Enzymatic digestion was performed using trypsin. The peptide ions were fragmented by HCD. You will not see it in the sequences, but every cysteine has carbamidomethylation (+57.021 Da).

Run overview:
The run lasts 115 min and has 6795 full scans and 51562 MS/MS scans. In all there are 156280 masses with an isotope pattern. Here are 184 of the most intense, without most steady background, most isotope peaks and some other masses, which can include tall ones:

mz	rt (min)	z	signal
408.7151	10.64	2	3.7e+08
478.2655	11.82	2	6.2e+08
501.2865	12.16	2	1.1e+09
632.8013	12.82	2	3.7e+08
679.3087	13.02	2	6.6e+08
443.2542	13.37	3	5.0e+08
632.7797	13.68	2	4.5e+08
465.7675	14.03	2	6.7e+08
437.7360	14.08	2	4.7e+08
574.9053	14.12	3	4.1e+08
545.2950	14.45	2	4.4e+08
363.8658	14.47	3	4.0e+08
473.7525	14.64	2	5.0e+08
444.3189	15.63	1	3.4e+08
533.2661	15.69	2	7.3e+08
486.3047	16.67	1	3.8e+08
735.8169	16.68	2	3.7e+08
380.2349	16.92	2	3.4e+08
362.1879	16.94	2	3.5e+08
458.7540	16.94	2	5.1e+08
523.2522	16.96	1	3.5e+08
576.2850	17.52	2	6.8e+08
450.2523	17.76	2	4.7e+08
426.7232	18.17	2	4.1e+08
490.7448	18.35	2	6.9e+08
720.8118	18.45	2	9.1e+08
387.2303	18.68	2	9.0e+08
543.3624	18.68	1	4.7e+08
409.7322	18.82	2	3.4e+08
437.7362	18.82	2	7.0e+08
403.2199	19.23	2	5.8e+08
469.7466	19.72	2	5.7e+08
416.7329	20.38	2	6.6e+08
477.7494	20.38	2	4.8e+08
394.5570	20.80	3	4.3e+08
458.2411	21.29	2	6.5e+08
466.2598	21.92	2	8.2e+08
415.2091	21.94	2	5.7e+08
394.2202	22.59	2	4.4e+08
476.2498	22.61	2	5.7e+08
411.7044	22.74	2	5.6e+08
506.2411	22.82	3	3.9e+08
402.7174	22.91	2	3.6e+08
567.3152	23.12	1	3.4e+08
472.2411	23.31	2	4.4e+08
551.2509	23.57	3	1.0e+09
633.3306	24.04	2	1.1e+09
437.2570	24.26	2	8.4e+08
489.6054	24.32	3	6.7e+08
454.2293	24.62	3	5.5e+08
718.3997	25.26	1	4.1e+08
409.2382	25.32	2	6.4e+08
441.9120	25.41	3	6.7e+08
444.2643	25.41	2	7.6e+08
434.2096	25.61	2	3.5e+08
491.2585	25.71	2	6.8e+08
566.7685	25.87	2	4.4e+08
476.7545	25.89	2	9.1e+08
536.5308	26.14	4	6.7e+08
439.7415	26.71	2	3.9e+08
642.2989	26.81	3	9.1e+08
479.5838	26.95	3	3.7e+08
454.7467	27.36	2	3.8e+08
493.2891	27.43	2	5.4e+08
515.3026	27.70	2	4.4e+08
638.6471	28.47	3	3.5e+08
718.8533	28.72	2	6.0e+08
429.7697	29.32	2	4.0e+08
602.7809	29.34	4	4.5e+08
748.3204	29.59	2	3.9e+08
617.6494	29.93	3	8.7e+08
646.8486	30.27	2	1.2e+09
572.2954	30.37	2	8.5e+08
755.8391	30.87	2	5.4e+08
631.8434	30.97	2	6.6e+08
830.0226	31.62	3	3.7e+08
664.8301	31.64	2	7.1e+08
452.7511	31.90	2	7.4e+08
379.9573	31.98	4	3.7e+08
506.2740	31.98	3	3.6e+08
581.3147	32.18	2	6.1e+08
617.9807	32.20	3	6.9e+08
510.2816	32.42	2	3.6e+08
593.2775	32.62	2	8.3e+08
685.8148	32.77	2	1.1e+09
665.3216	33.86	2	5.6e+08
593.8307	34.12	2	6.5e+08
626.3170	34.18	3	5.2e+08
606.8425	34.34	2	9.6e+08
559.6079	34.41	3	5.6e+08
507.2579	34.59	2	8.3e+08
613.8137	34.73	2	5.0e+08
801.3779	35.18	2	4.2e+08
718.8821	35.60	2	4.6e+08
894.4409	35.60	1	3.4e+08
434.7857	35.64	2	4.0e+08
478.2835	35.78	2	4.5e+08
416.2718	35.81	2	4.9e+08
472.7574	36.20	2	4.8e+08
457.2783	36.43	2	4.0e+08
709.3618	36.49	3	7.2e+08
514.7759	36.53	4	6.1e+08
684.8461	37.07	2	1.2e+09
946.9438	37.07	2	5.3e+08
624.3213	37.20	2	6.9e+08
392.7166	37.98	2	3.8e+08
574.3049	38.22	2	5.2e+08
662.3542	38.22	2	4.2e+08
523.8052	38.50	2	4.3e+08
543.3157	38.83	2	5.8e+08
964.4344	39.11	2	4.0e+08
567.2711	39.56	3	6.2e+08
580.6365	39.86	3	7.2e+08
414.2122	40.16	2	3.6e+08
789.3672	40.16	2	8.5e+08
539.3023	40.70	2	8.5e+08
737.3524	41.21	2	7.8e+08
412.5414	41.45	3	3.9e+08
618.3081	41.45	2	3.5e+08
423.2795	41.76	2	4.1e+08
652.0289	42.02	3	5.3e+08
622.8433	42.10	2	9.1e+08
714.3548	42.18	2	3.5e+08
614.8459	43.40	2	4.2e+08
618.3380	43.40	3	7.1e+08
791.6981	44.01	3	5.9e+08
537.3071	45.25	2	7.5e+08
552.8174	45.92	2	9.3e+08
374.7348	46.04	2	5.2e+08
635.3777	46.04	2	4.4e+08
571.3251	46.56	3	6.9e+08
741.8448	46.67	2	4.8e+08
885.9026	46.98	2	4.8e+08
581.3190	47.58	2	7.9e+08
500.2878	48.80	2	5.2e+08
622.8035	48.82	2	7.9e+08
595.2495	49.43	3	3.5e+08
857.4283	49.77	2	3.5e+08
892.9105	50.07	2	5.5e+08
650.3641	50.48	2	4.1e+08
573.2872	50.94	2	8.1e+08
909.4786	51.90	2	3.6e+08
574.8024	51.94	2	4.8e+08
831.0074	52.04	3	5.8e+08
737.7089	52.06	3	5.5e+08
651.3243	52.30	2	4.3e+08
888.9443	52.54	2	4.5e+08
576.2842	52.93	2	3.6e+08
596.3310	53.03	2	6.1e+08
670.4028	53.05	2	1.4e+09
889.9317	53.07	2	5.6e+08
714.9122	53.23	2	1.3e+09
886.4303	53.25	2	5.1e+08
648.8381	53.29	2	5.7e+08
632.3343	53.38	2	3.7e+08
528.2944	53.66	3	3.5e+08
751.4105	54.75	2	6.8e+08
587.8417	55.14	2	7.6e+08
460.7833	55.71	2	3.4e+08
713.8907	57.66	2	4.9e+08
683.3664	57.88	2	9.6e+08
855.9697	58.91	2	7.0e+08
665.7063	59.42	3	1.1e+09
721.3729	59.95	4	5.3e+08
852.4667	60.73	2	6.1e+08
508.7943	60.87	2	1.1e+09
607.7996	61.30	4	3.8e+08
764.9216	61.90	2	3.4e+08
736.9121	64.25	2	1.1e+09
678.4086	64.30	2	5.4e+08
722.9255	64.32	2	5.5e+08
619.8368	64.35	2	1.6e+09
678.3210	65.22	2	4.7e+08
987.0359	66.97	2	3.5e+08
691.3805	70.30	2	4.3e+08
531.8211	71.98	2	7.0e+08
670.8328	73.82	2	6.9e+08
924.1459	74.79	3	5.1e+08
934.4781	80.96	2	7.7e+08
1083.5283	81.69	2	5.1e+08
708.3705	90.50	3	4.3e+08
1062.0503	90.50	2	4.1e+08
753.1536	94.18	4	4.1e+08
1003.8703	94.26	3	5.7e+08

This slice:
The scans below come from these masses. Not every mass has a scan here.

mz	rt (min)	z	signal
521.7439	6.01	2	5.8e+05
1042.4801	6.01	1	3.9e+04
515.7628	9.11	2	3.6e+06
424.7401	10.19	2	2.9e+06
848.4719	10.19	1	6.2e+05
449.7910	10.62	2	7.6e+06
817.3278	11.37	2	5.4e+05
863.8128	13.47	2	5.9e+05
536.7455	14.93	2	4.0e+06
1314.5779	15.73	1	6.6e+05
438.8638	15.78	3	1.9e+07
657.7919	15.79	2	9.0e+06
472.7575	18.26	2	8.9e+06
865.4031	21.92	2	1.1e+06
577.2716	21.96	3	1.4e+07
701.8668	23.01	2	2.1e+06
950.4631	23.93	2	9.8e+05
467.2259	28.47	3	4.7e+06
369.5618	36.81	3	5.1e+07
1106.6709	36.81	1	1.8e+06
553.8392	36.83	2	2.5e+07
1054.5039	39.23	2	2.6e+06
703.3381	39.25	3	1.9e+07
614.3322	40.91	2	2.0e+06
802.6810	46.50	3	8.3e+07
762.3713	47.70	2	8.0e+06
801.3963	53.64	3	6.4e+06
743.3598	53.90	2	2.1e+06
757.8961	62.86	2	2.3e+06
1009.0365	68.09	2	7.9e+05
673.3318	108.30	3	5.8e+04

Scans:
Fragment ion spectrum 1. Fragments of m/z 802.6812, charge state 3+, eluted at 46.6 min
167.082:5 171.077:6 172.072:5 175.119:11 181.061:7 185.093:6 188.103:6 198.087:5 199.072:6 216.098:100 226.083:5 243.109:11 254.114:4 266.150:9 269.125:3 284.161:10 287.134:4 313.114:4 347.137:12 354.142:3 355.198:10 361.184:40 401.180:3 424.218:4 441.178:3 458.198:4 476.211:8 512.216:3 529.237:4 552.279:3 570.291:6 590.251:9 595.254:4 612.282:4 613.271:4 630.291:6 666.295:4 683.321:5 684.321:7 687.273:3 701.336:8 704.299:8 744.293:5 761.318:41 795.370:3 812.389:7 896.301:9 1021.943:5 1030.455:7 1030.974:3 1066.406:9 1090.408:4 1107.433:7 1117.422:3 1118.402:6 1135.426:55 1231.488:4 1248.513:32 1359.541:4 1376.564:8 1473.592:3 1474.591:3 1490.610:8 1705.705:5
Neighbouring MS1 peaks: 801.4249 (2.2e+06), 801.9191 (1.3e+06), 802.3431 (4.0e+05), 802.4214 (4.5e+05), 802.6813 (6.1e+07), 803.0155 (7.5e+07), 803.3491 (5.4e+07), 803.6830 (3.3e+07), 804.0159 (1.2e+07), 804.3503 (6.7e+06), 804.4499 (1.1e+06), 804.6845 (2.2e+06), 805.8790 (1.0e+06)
Fragment ions: 175.119 -> y1 +R; 1248.513 -> y10; 1490.610 -> y12 +EL; 1231.488 -> y10-NH3; 1473.592 -> y12-NH3; 1474.591 -> y12-NH3 M+1
First choice: EEEIGDLEELMSYGCMMNVR as its M+1 isotope
Est. probability: 0.20
Other candidates: AAEEQGDDQDSEKSKPAGSDGER (0.10); anything else (0.70)
The evidence is split between these peptides.

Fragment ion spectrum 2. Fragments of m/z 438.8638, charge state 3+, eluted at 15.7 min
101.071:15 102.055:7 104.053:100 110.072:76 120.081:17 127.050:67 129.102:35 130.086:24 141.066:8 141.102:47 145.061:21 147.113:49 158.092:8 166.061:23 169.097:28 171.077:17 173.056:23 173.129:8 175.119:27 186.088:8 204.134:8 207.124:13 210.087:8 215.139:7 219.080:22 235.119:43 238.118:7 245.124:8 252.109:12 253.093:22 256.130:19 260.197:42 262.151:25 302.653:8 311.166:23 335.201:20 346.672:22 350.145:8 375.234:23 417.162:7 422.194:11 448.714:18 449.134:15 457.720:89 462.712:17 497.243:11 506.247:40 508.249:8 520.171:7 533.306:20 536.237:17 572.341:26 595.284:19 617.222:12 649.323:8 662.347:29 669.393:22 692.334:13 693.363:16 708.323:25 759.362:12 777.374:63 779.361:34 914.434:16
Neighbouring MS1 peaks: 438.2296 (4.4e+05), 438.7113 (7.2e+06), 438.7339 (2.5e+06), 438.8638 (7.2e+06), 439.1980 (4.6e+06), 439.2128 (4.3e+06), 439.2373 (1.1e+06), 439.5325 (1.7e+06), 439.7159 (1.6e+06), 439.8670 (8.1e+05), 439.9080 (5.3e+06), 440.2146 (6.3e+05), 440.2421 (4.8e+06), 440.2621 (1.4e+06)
Fragment ions: 175.119 -> y1 +R; 262.151 -> y2 +S; 375.234 -> y3 +L; 533.306 -> y5 +GT; 662.347 -> y6 +E; 777.374 -> y7 +D; 914.434 -> y8 +H; 457.720 -> y8++; 506.247 -> y9++ +P; 173.056 -> b2 +GD; 158.092 -> y1-NH3; 245.124 -> y2-NH3; 759.362 -> y7-H2O; 448.714 -> y8-H2O++; 497.243 -> y9-H2O++; 145.061 -> a2; 207.124 -> int. PH-CO; 215.139 -> int. TL; 235.119 -> int. PH; 253.093 -> int. HD; 350.145 -> int. PHD; 102.055 -> immonium E; 104.053 -> immonium M; 110.072 -> immonium H
First choice: GDMPHDEGTLSR
Est. probability: 0.99

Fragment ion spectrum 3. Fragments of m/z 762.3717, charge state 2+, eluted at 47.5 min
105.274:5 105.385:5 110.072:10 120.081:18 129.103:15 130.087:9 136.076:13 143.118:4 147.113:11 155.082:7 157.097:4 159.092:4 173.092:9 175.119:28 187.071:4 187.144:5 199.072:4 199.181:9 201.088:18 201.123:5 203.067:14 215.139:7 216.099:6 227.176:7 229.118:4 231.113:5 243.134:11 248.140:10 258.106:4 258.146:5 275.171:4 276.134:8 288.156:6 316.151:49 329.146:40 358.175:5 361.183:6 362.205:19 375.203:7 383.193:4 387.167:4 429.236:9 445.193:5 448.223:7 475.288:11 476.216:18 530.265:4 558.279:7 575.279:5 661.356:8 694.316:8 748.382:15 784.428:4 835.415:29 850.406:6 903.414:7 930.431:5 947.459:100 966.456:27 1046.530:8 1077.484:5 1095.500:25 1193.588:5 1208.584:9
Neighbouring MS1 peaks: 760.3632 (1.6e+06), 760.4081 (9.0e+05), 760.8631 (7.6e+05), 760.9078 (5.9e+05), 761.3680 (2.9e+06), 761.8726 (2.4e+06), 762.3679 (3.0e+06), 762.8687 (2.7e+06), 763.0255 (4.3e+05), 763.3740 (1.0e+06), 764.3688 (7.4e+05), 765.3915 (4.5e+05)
Fragment ions: 147.113 -> y1 +K; 275.171 -> y2 +Q; 362.205 -> y3 +S; 475.288 -> y4 +L; 661.356 -> y6 +GE; 748.382 -> y7 +S; 835.415 -> y8 +S; 966.456 -> y9 +M; 1095.500 -> y10 +E; 1208.584 -> y11 +L; 203.067 -> b2 +SD; 316.151 -> b3 +L; 429.236 -> b4 +L; 558.279 -> b5 +E; 129.103 -> y1-H2O; 130.087 -> y1-NH3; 258.146 -> y2-NH3; 1077.484 -> y10-H2O; 288.156 -> a3
First choice: SDLLEMSSGELSQK
Est. probability: 0.99
Another precursor seems to contribute: AEQFVPGVGFEADR (2+, m/z 761.37): 175.119 -> y1; 201.088 -> b2; 329.146 -> b3; 361.183 -> y3; 476.216 -> b4; 575.279 -> b5; 694.316 -> y6; 850.406 -> y8; 947.459 -> y9; 1046.530 -> y10

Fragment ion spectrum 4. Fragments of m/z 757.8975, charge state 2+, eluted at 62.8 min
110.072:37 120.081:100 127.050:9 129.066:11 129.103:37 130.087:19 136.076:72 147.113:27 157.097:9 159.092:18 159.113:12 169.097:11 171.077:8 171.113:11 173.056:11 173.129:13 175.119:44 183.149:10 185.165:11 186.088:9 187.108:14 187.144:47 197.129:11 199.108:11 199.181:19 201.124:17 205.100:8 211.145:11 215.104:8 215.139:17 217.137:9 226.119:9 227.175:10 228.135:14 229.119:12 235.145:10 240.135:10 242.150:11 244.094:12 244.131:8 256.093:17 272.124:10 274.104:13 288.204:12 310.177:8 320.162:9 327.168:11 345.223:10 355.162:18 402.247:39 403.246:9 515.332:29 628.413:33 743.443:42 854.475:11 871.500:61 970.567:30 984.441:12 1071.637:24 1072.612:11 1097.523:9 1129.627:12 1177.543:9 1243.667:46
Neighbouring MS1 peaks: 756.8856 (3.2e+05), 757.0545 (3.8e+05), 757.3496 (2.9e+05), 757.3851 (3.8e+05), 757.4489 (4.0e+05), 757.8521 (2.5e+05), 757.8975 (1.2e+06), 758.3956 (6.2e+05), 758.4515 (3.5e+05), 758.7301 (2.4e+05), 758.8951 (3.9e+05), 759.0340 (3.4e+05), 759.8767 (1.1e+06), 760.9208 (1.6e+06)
Fragment ions: 175.119 -> y1 +R; 288.204 -> y2 +I; 345.223 -> y3 +G; 402.247 -> y4 +G; 515.332 -> y5 +L; 628.413 -> y6 +I; 743.443 -> y7 +D; 871.500 -> y8 +Q; 970.567 -> y9 +V; 1243.667 -> y12 +N(+0.98)GT; 173.056 -> b2 +GD; 272.124 -> b3 +V; 854.475 -> y8-NH3; 244.131 -> a3; 228.135 -> int. LGG; 256.093 -> int. N(+0.98)GT-H2O; 274.104 -> int. N(+0.98)GT
First choice: GDVN(+0.98)GTVQDILGGIR
Est. probability: 0.45
Other candidates: anything else (0.55)

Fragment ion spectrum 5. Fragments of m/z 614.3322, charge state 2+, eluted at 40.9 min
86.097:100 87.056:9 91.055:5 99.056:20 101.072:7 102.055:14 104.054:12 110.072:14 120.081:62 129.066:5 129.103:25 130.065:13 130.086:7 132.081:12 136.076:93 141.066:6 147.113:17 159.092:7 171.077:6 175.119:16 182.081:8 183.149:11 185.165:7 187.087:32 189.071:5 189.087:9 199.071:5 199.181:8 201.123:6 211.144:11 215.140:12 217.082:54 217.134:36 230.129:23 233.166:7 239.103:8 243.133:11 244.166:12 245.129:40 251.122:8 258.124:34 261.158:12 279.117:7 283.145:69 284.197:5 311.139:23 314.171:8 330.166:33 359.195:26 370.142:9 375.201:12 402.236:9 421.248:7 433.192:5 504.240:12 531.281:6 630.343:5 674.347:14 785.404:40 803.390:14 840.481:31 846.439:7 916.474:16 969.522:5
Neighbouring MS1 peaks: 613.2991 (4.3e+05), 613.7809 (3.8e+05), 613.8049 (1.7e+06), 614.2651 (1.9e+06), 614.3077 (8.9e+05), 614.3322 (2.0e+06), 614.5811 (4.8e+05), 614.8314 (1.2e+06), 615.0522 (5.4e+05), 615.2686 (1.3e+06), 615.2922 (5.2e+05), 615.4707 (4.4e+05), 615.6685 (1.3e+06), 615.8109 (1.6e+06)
Fragment ions: 147.113 -> y1 +K; 359.195 -> y3 +PD; 785.404 -> y7; 217.082 -> b2 +SE; 330.166 -> b3 +L; 129.103 -> y1-H2O; 130.086 -> y1-NH3; 199.071 -> b2-H2O; 189.087 -> a2; 86.097 -> immonium L/I; 102.055 -> immonium E
First choice: SELIPESLPDK
Est. probability: 0.90
Another precursor seems to contribute: YFLEAVENNK (2+, m/z 613.81): 261.158 -> y2; 311.139 -> b2; 375.201 -> y3; 504.240 -> y4; 674.347 -> y6; 803.390 -> y7; 916.474 -> y8

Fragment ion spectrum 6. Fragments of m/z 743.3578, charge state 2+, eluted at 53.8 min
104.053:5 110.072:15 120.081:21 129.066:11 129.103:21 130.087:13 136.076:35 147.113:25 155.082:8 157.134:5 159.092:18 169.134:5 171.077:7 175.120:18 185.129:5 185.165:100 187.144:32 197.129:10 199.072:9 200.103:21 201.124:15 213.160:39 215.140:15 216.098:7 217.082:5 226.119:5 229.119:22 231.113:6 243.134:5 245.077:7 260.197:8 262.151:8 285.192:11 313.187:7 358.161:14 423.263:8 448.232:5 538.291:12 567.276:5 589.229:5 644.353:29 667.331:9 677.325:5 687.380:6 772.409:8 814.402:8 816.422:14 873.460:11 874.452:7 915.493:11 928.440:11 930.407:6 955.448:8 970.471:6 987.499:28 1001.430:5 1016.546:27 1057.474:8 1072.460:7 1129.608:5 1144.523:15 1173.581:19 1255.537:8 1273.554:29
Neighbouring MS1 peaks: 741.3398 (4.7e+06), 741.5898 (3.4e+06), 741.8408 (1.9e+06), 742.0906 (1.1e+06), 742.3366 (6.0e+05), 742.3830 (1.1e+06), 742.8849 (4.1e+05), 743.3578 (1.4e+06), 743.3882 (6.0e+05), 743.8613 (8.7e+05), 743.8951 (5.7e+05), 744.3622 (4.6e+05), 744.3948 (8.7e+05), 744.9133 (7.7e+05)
Fragment ions: 147.113 -> y1 +K; 260.197 -> y2 +L; 423.263 -> y3 +Y; 538.291 -> y4 +D; 667.331 -> y5 +E; 814.402 -> y6 +F; 928.440 -> y7 +N; 1057.474 -> y8 +E; 1144.523 -> y9 +S; 1273.554 -> y10 +E; 213.160 -> b2 +LV; 129.103 -> y1-H2O; 130.087 -> y1-NH3; 1255.537 -> y10-H2O; 930.407 -> b8-H2O; 185.165 -> a2; 199.072 -> int. ES-H2O; 201.124 -> int. VE-CO; 217.082 -> int. ES; 229.119 -> int. VE; 245.077 -> int. ED; 120.081 -> immonium F; 136.076 -> immonium Y
First choice: LVESENFEDYLK
Est. probability: 0.99
Another precursor seems to contribute: AGALWNTQPVWSR (2+, m/z 743.39): 129.066 -> b2; 175.120 -> y1; 200.103 -> b3; 262.151 -> y2; 313.187 -> b4; 448.232 -> y3; 644.353 -> y5; 772.409 -> y6; 873.460 -> y7; 987.499 -> y8; 1173.581 -> y9

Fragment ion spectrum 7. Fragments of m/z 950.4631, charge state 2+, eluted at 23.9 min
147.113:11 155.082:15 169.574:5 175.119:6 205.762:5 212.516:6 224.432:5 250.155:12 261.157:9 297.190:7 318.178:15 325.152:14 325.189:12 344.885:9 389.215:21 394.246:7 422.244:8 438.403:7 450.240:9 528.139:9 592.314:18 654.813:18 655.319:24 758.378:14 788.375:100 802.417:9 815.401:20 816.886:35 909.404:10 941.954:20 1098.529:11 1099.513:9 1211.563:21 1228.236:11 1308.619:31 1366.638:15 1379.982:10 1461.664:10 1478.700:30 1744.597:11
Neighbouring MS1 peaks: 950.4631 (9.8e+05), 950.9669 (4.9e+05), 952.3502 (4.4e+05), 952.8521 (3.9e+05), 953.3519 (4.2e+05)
Fragment ions: 147.113 -> y1 +K; 261.157 -> y2 +N; 318.178 -> y3 +G; 389.215 -> y4 +A; 758.378 -> y8; 815.401 -> y9 +G; 1098.529 -> y12 +GPE; 1211.563 -> y13 +P(+15.99); 1308.619 -> y14 +P; 654.813 -> y14++; 1478.700 -> y16 +P(+15.99)G; 788.375 -> y17++ +P; 816.886 -> y18++ +G; 155.082 -> b2 +GP; 325.189 -> b4 +LG; 422.244 -> b5 +P; 592.314 -> b7 +P(+15.99)G; 802.417 -> b9 +PP(+15.99); 1461.664 -> y16-NH3; 250.155 -> b3-H2O; 394.246 -> a5; 941.954 -> precursor-NH3++; 325.152 -> int. GPP(+15.99)G; 655.319 -> y14++ M+1
First choice: GPLGPP(+15.99)GPP(+15.99)GPEGPNGTAGNK
Est. probability: 0.70
Other candidates: anything else (0.30)

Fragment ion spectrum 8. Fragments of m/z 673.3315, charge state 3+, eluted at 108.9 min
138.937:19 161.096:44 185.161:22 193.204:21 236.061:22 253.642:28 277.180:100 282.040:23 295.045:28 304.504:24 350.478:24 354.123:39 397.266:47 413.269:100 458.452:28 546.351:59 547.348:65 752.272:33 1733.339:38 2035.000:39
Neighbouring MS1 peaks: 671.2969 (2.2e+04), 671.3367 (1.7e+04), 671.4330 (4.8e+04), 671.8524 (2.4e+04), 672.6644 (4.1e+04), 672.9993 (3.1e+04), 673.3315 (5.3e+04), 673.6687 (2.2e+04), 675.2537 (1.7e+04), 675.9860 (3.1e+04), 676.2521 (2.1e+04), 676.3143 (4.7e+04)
Fragment ions: -
First choice: no peptide assigned

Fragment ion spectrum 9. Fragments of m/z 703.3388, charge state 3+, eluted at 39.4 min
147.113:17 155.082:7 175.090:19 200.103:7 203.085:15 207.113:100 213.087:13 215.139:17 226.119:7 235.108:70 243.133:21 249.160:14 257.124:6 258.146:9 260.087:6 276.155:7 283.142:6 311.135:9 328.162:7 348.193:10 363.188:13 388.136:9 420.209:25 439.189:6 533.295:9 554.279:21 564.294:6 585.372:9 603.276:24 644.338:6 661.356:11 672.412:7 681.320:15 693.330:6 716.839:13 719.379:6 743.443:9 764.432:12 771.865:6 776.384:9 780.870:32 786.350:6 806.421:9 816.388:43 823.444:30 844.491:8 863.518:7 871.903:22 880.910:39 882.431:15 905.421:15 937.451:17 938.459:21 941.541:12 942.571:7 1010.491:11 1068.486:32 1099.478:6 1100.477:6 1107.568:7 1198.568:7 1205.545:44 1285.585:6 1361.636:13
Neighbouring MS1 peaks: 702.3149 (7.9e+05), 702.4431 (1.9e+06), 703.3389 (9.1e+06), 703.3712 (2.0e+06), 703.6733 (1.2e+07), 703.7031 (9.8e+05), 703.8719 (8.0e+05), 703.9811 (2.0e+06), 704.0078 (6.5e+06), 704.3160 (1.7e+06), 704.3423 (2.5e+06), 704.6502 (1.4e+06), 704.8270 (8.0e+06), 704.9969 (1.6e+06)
Fragment ions: 147.113 -> y1 +K; 276.155 -> y2 +E; 363.188 -> y3 +S; 420.209 -> y4 +G; 533.295 -> y5 +L; 661.356 -> y6 +Q; 776.384 -> y7 +D; 905.421 -> y8 +E; 1068.486 -> y9 +Y; 1205.545 -> y10 +H; 603.276 -> y10++; 1361.636 -> y12 +GV; 681.320 -> y12++; 716.839 -> y13++ +A; 780.870 -> y15++ +GA; 816.388 -> y16++ +A; 880.910 -> y17++ +E; 937.451 -> y18++ +I; 235.108 -> b2 +AY; 348.193 -> b3 +I; 258.146 -> y2-H2O; 771.865 -> y15-H2O++; 871.903 -> y17-H2O++; 207.113 -> a2; 200.103 -> int. AGA; 215.139 -> int. IE-CO; 243.133 -> int. IE; 257.124 -> int. GAAG
First choice: AYIEAGAAGVHYEDQLGSEK
Est. probability: 0.99

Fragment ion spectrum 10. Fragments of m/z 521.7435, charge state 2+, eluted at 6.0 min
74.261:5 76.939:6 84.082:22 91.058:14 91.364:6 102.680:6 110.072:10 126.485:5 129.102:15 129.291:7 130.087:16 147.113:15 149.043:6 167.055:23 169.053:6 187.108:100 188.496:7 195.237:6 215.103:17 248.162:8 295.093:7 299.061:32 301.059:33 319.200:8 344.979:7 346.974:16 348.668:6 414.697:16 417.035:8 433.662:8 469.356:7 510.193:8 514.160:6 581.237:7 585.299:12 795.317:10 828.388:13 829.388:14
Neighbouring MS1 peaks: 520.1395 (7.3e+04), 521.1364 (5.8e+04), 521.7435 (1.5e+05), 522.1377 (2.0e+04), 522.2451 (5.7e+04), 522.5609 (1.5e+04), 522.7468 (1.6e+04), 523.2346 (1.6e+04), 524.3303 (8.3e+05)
Fragment ions: 147.113 -> y1 +K; 248.162 -> y2 +T; 319.200 -> y3 +A; 585.299 -> y5 +HE; 828.388 -> y7 +DQ; 414.697 -> y7++; 215.103 -> b2 +DV; 129.102 -> y1-H2O; 130.087 -> y1-NH3; 348.668 -> y6-NH3++; 187.108 -> a2; 510.193 -> int. DQHE; 84.082 -> immonium K-NH3; 110.072 -> immonium H
First choice: DVDQHEATK
Est. probability: 0.99

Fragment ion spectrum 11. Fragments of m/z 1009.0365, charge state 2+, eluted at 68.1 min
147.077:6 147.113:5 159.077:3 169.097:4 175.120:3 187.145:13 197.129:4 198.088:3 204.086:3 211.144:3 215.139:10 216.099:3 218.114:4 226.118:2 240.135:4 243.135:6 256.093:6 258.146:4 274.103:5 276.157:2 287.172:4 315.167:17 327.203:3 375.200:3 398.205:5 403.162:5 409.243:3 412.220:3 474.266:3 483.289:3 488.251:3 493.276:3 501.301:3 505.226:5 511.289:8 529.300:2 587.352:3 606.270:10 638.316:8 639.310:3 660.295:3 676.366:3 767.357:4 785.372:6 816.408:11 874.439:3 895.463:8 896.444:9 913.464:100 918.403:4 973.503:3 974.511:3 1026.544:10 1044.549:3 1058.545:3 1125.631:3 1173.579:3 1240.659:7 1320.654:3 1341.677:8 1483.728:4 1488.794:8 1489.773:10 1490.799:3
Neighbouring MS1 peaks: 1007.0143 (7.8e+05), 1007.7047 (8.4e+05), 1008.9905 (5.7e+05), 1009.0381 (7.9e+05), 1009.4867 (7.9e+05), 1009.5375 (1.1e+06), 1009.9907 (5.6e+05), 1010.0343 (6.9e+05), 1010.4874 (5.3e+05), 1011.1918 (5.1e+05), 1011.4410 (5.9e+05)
Fragment ions: 147.113 -> y1 +K; 276.157 -> y2 +E; 505.226 -> y4 +ND; 606.270 -> y5 +T; 816.408 -> y7 +PL; 913.464 -> y8 +P; 1026.544 -> y9 +L; 1125.631 -> y10 +V; 1240.659 -> y11 +D; 1341.677 -> y12 +T; 215.139 -> b2 +TI; 529.300 -> b6; 676.366 -> b7 +F; 258.146 -> y2-H2O; 895.463 -> y8-H2O; 896.444 -> y8-NH3; 197.129 -> b2-H2O; 412.220 -> b5-H2O; 511.289 -> b6-H2O; 874.439 -> b9-H2O; 973.503 -> b10-H2O; 187.145 -> a2; 501.301 -> a6; 159.077 -> int. GT; 198.088 -> int. TN-H2O; 211.144 -> int. LP; 216.099 -> int. TN; 315.167 -> int. GTGV; 409.243 -> int. PPLT; 638.316 -> int. PPLTND; 974.511 -> b10-H2O M+1
First choice: TIGTGVFTDVLPPLTNDEK
Est. probability: 0.90

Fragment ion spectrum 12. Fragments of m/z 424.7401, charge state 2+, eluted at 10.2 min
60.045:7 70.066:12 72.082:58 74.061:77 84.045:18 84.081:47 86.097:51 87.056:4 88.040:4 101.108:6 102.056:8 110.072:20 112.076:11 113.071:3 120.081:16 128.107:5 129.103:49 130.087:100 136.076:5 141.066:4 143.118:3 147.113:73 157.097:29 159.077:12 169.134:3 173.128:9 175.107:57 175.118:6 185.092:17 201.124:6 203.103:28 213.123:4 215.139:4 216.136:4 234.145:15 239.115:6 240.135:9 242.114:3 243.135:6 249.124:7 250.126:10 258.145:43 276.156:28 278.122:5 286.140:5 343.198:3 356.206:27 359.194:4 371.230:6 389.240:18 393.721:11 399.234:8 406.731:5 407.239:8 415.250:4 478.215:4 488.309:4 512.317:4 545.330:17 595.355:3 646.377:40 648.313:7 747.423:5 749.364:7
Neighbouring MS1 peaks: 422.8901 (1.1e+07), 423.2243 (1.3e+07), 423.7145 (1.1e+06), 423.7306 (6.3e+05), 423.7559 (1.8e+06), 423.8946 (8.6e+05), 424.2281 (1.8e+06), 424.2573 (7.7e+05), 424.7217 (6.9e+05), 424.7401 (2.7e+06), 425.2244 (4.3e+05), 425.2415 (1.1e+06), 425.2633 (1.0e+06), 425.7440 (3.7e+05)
Fragment ions: 147.113 -> y1 +K; 276.156 -> y2 +E; 389.240 -> y3 +I; 488.309 -> y4 +V; 545.330 -> y5 +G; 646.377 -> y6 +T; 747.423 -> y7 +T; 203.103 -> b2 +TT; 129.103 -> y1-H2O; 130.087 -> y1-NH3; 258.145 -> y2-H2O; 371.230 -> y3-H2O; 185.092 -> b2-H2O; 286.140 -> b3-H2O; 74.061 -> a1; 175.107 -> a2; 141.066 -> int. TG-H2O; 157.097 -> int. GV; 159.077 -> int. TG; 215.139 -> int. IE-CO; 243.135 -> int. IE; 359.194 -> int. TTGV; 72.082 -> immonium V; 84.045 -> immonium E-H2O; 84.081 -> immonium K-NH3; 86.097 -> immonium L/I; 101.108 -> immonium K; 102.056 -> immonium E
First choice: TTTGVIEK
Est. probability: 0.99

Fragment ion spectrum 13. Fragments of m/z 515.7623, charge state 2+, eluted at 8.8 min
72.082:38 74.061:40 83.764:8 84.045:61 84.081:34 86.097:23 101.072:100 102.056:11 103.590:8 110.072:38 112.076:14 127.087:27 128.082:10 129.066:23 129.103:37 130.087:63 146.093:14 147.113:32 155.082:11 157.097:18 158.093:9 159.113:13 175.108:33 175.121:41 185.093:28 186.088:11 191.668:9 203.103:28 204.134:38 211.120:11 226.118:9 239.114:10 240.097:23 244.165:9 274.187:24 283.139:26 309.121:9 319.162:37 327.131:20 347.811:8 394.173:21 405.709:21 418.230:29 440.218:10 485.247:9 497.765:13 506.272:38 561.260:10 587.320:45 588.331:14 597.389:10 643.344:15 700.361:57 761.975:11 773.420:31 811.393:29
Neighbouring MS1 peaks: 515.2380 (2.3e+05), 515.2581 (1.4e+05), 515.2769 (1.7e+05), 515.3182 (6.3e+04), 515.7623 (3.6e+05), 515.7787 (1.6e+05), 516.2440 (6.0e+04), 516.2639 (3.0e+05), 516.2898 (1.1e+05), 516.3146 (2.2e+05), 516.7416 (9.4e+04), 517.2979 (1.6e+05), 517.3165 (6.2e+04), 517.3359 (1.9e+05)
Fragment ions: 147.113 -> y1 +K; 204.134 -> y2 +G; 319.162 -> y3 +D; 418.230 -> y4 +V; 643.344 -> y6 +PQ; 700.361 -> y7 +G; 203.103 -> b2 +TT; 129.103 -> y1-H2O; 130.087 -> y1-NH3; 811.393 -> y8-NH3; 405.709 -> y8-H2O++; 185.093 -> b2-H2O; 74.061 -> a1; 175.108 -> a2; 283.139 -> int. QGP; 440.218 -> int. PQVD; 72.082 -> immonium V; 84.045 -> immonium Q-NH3; 84.081 -> immonium K-NH3; 101.072 -> immonium Q
First choice: TTQGPQVDGK
Est. probability: 0.99

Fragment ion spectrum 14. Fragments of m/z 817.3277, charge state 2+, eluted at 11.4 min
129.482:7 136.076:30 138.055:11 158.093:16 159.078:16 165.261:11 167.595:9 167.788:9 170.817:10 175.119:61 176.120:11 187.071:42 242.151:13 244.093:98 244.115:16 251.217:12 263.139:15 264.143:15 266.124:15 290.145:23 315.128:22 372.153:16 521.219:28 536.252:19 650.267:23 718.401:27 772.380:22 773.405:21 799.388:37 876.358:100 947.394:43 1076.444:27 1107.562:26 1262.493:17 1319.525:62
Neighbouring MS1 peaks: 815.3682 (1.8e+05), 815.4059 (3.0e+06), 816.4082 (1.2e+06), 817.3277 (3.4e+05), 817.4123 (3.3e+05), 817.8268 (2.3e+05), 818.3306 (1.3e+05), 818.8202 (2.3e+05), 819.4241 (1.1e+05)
Fragment ions: 521.219 -> y5; 650.267 -> y6 +E; 876.358 -> y8 +PE; 947.394 -> y9 +A; 1076.444 -> y10 +E; 1262.493 -> y12 +GE; 1319.525 -> y13 +G; 187.071 -> b2 +DA; 244.093 -> b3 +G; 315.128 -> b4 +A; 372.153 -> b5 +G; 159.078 -> a2
First choice: DAGAGGEEAPEEGSDDK
Est. probability: 0.99

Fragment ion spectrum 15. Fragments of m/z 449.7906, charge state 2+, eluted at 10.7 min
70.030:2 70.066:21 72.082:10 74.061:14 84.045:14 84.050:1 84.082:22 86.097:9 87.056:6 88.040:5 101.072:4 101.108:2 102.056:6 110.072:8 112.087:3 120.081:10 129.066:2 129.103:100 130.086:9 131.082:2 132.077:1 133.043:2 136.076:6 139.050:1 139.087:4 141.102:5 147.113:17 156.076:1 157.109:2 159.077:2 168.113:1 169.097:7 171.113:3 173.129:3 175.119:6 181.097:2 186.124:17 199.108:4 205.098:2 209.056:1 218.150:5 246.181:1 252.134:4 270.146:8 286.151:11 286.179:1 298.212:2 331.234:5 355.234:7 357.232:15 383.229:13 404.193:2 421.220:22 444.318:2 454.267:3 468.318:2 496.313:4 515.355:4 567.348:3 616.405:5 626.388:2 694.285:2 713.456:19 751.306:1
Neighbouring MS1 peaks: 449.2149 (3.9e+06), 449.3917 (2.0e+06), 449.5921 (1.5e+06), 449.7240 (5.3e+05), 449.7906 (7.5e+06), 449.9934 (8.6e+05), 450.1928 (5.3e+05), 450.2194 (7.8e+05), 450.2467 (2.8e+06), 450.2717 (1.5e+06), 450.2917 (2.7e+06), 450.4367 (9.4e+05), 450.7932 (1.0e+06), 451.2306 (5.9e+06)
Fragment ions: 147.113 -> y1 +K; 218.150 -> y2 +A; 331.234 -> y3 +I; 444.318 -> y4 +I; 515.355 -> y5 +A; 616.405 -> y6 +T; 713.456 -> y7 +P; 357.232 -> y7++; 186.124 -> b2 +GK; 129.103 -> y1-H2O; 130.086 -> y1-NH3; 168.113 -> b2-H2O; 169.097 -> b2-NH3; 252.134 -> int. PTA-H2O; 270.146 -> int. PTA; 298.212 -> int. AII; 383.229 -> int. PTAI; 496.313 -> int. PTAII; 567.348 -> int. PTAIIA; 70.066 -> immonium P; 74.061 -> immonium T; 84.082 -> immonium K-NH3; 86.097 -> immonium L/I; 101.108 -> immonium K
First choice: GKPTAIIAK
Est. probability: 0.99

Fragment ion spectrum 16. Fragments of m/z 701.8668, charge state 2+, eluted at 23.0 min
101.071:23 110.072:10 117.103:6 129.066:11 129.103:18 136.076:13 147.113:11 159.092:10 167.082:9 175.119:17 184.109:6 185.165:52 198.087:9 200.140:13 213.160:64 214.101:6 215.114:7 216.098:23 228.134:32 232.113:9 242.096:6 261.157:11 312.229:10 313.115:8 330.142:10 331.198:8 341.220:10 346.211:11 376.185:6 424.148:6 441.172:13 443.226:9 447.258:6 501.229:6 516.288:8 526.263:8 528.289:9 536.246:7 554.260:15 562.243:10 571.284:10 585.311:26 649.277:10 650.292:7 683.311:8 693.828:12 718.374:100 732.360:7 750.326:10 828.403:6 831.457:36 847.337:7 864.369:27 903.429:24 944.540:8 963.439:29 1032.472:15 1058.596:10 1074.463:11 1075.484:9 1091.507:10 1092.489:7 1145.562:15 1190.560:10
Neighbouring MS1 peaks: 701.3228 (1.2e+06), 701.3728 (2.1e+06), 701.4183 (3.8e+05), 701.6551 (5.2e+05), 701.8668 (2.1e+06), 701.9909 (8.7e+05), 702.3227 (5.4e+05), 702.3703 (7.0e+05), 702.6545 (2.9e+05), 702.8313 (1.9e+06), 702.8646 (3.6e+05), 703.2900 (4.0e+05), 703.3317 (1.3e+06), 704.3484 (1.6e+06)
Fragment ions: 147.113 -> y1 +K; 261.157 -> y2 +N; 376.185 -> y3 +D; 562.243 -> y5 +GE; 649.277 -> y6 +S; 750.326 -> y7 +T; 864.369 -> y8 +N; 963.439 -> y9 +V; 1091.507 -> y10 +Q; 1190.560 -> y11 +V; 213.160 -> b2 +VL; 312.229 -> b3 +V; 129.103 -> y1-H2O; 847.337 -> y8-NH3; 1074.463 -> y10-NH3; 185.165 -> a2; 341.220 -> int. LVQ; 443.226 -> int. QVNT; 101.071 -> immonium Q
First choice: VLVQVNTSGEDNK
Est. probability: 0.99
Another precursor seems to contribute: QMLEGNSEGNGLR (2+, m/z 702.83): 175.119 -> y1; 516.288 -> y5; 732.360 -> y7; 903.429 -> y9; 1032.472 -> y10; 1145.562 -> y11

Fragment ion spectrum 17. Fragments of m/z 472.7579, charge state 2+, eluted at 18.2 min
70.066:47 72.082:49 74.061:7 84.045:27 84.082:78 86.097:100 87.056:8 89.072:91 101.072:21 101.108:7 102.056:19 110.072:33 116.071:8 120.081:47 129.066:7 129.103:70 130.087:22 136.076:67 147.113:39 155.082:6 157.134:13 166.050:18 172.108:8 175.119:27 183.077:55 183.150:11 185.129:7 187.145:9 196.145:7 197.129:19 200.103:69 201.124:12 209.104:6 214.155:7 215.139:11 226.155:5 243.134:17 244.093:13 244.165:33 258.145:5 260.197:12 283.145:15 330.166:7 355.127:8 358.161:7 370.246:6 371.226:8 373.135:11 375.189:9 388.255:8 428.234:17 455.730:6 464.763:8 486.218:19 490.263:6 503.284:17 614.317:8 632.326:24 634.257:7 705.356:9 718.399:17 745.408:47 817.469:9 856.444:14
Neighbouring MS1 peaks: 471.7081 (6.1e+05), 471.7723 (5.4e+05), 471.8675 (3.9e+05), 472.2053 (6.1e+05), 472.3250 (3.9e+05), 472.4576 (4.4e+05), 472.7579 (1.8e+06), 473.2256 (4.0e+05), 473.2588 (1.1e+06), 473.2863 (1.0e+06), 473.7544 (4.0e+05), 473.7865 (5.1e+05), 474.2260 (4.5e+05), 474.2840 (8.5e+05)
Fragment ions: 147.113 -> y1 +K; 260.197 -> y2 +I; 388.255 -> y3 +Q; 503.284 -> y4 +D; 632.326 -> y5 +E; 745.408 -> y6 +L; 200.103 -> b2 +AQ; 129.103 -> y1-H2O; 130.087 -> y1-NH3; 370.246 -> y3-H2O; 371.226 -> y3-NH3; 614.317 -> y5-H2O; 856.444 -> y7-NH3; 428.234 -> y7-H2O++; 183.077 -> b2-NH3; 172.108 -> a2; 355.127 -> int. EDQ-H2O; 358.161 -> int. LED; 373.135 -> int. EDQ; 486.218 -> int. QLED; 84.045 -> immonium E-H2O; 84.082 -> immonium K-NH3; 86.097 -> immonium L/I; 101.072 -> immonium Q; 101.108 -> immonium K; 102.056 -> immonium E
First choice: AQLEDQIK
Est. probability: 0.99

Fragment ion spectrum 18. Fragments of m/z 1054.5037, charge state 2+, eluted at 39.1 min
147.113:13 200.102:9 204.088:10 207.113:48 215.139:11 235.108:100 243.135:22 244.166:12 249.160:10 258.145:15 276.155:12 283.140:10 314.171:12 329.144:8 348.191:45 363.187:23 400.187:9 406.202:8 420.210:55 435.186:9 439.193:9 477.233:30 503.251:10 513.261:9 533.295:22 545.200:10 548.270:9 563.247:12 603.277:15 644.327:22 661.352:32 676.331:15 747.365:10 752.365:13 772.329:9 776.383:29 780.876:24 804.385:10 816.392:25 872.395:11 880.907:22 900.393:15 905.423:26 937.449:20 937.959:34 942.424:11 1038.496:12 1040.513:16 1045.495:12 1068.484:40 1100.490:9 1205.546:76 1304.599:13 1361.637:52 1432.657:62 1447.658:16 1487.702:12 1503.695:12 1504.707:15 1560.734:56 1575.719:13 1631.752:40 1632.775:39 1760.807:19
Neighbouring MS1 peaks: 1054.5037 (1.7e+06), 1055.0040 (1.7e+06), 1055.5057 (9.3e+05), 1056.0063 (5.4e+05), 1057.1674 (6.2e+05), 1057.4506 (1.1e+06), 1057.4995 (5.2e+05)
Same neutral mass as scan 9, in a different charge state and at about the same time. Recurring here: scan 9's y9, y10, y10++, y12, y15++, y16++, y17++ and y18++.
Fragment ions: 147.113 -> y1 +K; 276.155 -> y2 +E; 363.187 -> y3 +S; 420.210 -> y4 +G; 533.295 -> y5 +L; 661.352 -> y6 +Q; 776.383 -> y7 +D; 905.423 -> y8 +E; 1068.484 -> y9 +Y; 1205.546 -> y10 +H; 603.277 -> y10++; 1304.599 -> y11 +V; 1361.637 -> y12 +G; 1432.657 -> y13 +A; 1503.695 -> y14 +A; 752.365 -> y14++; 1560.734 -> y15 +G; 780.876 -> y15++; 1631.752 -> y16 +A; 816.392 -> y16++; 1760.807 -> y17 +E; 880.907 -> y17++; 937.449 -> y18++ +I; 235.108 -> b2 +AY; 348.191 -> b3 +I; 477.233 -> b4 +E; 548.270 -> b5 +A; 676.331 -> b7 +GA; 747.365 -> b8 +A; 804.385 -> b9 +G; 1040.513 -> b11 +VH; 1447.658 -> b14 +YED; 1575.719 -> b15 +Q; 258.145 -> y2-H2O; 644.327 -> y6-NH3; 872.395 -> y17-NH3++; 207.113 -> a2; 1045.495 -> precursor-H2O++; 200.102 -> int. AGA; 215.139 -> int. IE-CO; 243.135 -> int. IE; 314.171 -> int. IEA; 329.144 -> int. EAGA; 545.200 -> int. HYED; 937.959 -> y18++ M+1; 1504.707 -> y14 M+1
First choice: AYIEAGAAGVHYEDQLGSEK
Est. probability: 0.99

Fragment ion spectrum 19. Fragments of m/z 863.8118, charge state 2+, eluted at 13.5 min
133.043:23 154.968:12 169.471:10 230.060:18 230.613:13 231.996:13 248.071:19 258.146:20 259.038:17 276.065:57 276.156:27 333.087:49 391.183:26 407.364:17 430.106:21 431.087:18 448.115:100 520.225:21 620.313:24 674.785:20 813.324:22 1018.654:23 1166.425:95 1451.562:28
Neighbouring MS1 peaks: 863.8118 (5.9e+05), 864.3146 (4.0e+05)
Fragment ions: 276.156 -> y2 +EK; 391.183 -> y3 +D; 520.225 -> y4 +E; 1166.425 -> y9; 1451.562 -> y12 +GDI; 276.065 -> b2 +CD; 333.087 -> b3 +G; 448.115 -> b4 +D; 258.146 -> y2-H2O; 430.106 -> b4-H2O; 133.043 -> a1; 248.071 -> a2
First choice: CDGDIDCQNEEDEK
Est. probability: 0.99

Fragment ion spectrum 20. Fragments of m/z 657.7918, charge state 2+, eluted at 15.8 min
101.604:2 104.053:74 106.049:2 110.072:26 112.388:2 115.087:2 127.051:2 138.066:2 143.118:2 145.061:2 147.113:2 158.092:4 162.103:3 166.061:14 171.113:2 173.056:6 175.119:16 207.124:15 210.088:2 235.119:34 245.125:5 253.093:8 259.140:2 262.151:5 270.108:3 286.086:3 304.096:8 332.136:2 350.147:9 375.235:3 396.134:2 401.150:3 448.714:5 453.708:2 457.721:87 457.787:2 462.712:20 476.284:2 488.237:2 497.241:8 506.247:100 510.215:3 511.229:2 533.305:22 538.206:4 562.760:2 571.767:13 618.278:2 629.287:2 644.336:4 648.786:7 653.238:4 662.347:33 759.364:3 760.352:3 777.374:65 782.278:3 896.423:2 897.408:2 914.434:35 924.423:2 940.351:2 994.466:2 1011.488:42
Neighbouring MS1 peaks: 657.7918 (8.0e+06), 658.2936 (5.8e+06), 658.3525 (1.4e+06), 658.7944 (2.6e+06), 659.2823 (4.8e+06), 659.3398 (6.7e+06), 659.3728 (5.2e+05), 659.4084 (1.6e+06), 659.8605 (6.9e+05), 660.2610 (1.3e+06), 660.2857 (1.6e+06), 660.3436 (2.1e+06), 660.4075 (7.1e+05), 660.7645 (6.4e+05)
Same neutral mass as scan 2, in a different charge state and at about the same time. The peaks in common include that scan's y2, y3, y5, y6, y7, y8, y8++ and y9++.
Fragment ions: 175.119 -> y1 +R; 262.151 -> y2 +S; 375.235 -> y3 +L; 476.284 -> y4 +T; 533.305 -> y5 +G; 662.347 -> y6 +E; 777.374 -> y7 +D; 914.434 -> y8 +H; 457.721 -> y8++; 1011.488 -> y9 +P; 506.247 -> y9++; 571.767 -> y10++ +M; 629.287 -> y11++ +D; 173.056 -> b2 +GD; 304.096 -> b3 +M; 401.150 -> b4 +P; 538.206 -> b5 +H; 653.238 -> b6 +D; 782.278 -> b7 +E; 940.351 -> b9 +GT; 158.092 -> y1-NH3; 245.125 -> y2-NH3; 644.336 -> y6-H2O; 759.364 -> y7-H2O; 760.352 -> y7-NH3; 896.423 -> y8-H2O; 897.408 -> y8-NH3; 448.714 -> y8-H2O++; 994.466 -> y9-NH3; 497.241 -> y9-H2O++; 562.760 -> y10-H2O++; 286.086 -> b3-H2O; 145.061 -> a2; 510.215 -> a5; 648.786 -> precursor-H2O++; 207.124 -> int. PH-CO; 235.119 -> int. PH; 253.093 -> int. HD; 350.147 -> int. PHD; 104.053 -> immonium M; 110.072 -> immonium H
First choice: GDMPHDEGTLSR
Est. probability: 0.99

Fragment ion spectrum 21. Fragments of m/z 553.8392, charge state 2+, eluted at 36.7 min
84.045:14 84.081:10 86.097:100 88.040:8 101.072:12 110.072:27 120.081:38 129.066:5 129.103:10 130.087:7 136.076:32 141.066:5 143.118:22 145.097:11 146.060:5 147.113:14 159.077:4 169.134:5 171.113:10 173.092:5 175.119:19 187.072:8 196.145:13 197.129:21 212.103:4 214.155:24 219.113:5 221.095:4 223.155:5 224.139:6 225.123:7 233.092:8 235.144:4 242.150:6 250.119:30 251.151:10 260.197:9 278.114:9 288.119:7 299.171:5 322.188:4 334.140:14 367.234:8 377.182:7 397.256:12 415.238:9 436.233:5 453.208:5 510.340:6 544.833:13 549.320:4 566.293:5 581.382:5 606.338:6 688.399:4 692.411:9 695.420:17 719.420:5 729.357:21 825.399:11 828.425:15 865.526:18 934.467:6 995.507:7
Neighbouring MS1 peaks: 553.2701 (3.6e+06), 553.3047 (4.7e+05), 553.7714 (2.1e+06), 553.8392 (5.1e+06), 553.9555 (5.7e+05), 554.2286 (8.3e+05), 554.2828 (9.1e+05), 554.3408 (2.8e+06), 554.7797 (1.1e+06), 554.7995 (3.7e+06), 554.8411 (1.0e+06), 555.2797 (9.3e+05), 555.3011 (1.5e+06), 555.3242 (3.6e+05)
Fragment ions: 147.113 -> y1 +K; 260.197 -> y2 +I; 397.256 -> y3 +H; 510.340 -> y4 +L; 581.382 -> y5 +A; 695.420 -> y6 +N; 865.526 -> y8 +GI; 242.150 -> b2 +QL; 299.171 -> b3 +G; 129.103 -> y1-H2O; 130.087 -> y1-NH3; 224.139 -> b2-H2O; 225.123 -> b2-NH3; 692.411 -> b7-H2O; 415.238 -> b8-H2O++; 101.072 -> a1; 214.155 -> a2; 544.833 -> precursor-H2O++; 322.188 -> int. ALH; 436.233 -> int. NALH; 84.045 -> immonium Q-NH3; 84.081 -> immonium K-NH3; 86.097 -> immonium L/I; 110.072 -> immonium H
First choice: QLGINALHIK
Est. probability: 0.99
Another precursor seems to contribute: NYVYLYDR (2+, m/z 553.27): 175.119 -> y1; 278.114 -> b2; 377.182 -> b3; 453.208 -> y3; 566.293 -> y4; 729.357 -> y5; 828.425 -> y6

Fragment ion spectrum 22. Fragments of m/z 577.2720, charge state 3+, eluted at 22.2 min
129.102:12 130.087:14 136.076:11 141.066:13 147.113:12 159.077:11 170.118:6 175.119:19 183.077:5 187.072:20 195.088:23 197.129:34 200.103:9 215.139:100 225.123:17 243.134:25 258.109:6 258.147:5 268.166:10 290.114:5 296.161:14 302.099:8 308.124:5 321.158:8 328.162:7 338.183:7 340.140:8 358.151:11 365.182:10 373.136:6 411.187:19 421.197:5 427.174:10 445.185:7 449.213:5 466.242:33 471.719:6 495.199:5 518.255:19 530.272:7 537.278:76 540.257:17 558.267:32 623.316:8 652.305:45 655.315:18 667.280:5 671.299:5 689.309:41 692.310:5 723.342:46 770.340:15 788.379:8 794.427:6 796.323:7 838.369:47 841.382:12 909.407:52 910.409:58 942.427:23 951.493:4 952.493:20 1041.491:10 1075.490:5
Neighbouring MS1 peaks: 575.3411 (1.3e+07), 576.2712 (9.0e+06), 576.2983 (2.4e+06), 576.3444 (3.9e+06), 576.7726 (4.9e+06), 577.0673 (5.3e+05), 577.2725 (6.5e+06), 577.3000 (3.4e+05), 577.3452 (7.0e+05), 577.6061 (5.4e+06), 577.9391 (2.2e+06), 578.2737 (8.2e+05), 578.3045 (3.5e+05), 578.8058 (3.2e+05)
Fragment ions: 147.113 -> y1 +K; 518.255 -> y5; 655.315 -> y6 +H; 328.162 -> y6++; 770.340 -> y7 +D; 841.382 -> y8 +A; 421.197 -> y8++; 942.427 -> y9 +T; 471.719 -> y9++; 1041.491 -> y10 +V; 195.088 -> b2 +HG; 358.151 -> b3 +Y; 445.185 -> b4 +S; 558.267 -> b5 +L; 689.309 -> b6 +M; 788.379 -> b7 +V; 1075.490 -> b10 +TAD; 692.310 -> b13++ +HGN; 129.102 -> y1-H2O; 130.087 -> y1-NH3; 258.147 -> y2-H2O; 340.140 -> b3-H2O; 427.174 -> b4-H2O; 540.257 -> b5-H2O; 671.299 -> b6-H2O; 530.272 -> a5; 290.114 -> int. GYS-H2O; 308.124 -> int. GYS; 136.076 -> immonium Y
First choice: HGYSLMVTADHGNAEK
Est. probability: 0.99
Another precursor seems to contribute: ELADADAGAYR (2+, m/z 576.27): 175.119 -> y1; 243.134 -> b2; 338.183 -> y2; 466.242 -> y4; 537.278 -> y5; 652.305 -> y6; 723.342 -> y7; 838.369 -> y8; 909.407 -> y9

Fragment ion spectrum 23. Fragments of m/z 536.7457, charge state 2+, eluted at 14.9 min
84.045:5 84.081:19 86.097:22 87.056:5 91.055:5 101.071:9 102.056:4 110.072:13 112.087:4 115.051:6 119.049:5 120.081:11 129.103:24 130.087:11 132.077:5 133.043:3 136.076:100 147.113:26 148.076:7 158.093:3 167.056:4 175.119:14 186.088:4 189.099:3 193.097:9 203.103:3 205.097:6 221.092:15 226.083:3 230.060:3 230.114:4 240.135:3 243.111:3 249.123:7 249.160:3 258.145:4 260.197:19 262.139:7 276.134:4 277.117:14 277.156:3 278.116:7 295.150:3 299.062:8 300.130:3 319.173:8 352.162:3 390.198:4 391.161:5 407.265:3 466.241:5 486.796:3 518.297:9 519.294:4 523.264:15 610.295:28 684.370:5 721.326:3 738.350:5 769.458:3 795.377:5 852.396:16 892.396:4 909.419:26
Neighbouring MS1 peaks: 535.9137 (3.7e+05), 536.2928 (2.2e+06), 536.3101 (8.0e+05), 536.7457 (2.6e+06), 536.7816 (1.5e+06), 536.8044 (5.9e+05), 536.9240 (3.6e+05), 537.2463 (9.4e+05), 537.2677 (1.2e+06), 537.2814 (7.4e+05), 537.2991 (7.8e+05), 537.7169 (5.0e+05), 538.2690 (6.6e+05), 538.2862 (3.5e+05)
Fragment ions: 175.119 -> y1 +R; 319.173 -> y3 +GS; 466.241 -> y4 +F; 523.264 -> y5 +G; 610.295 -> y6 +S; 738.350 -> y7 +Q; 795.377 -> y8 +G; 852.396 -> y9 +G; 909.419 -> y10 +G; 221.092 -> b2 +YG; 278.116 -> b3 +G; 158.093 -> y1-NH3; 721.326 -> y7-NH3; 892.396 -> y10-NH3; 193.097 -> a2; 87.056 -> int. GG-CO; 115.051 -> int. GG; 186.088 -> int. GQ; 205.097 -> int. GF; 243.111 -> int. GGQ; 300.130 -> int. GGGQ; 84.045 -> immonium Q-NH3; 101.071 -> immonium Q; 112.087 -> immonium R-NH3; 120.081 -> immonium F; 136.076 -> immonium Y
First choice: YGGGQSGFGSR
Est. probability: 0.99

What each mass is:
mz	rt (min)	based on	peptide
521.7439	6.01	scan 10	DVDQHEATK
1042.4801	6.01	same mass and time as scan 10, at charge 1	DVDQHEATK
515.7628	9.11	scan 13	TTQGPQVDGK
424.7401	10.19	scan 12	TTTGVIEK
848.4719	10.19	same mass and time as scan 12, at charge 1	TTTGVIEK
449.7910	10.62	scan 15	GKPTAIIAK
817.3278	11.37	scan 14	DAGAGGEEAPEEGSDDK
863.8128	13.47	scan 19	CDGDIDCQNEEDEK
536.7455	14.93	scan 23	YGGGQSGFGSR
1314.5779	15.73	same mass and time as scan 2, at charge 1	GDMPHDEGTLSR
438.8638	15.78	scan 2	GDMPHDEGTLSR
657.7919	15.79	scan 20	GDMPHDEGTLSR
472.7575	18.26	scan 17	AQLEDQIK
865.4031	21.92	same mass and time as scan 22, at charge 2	HGYSLMVTADHGNAEK
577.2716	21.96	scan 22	HGYSLMVTADHGNAEK
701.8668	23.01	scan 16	VLVQVNTSGEDNK
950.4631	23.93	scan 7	GPLGPP(+15.99)GPP(+15.99)GPEGPNGTAGNK (uncertain)
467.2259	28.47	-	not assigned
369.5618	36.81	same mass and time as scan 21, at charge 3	QLGINALHIK
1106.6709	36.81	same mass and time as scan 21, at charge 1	QLGINALHIK
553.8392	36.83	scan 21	QLGINALHIK
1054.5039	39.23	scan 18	AYIEAGAAGVHYEDQLGSEK
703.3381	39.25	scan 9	AYIEAGAAGVHYEDQLGSEK
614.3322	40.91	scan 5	SELIPESLPDK
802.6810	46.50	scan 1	EEEIGDLEELMSYGCMMNVR as its M+1 isotope (only a guess)
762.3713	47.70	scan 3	SDLLEMSSGELSQK
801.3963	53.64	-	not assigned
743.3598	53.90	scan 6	LVESENFEDYLK
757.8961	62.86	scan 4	GDVN(+0.98)GTVQDILGGIR (only a guess)
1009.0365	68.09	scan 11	TIGTGVFTDVLPPLTNDEK
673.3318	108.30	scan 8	not assigned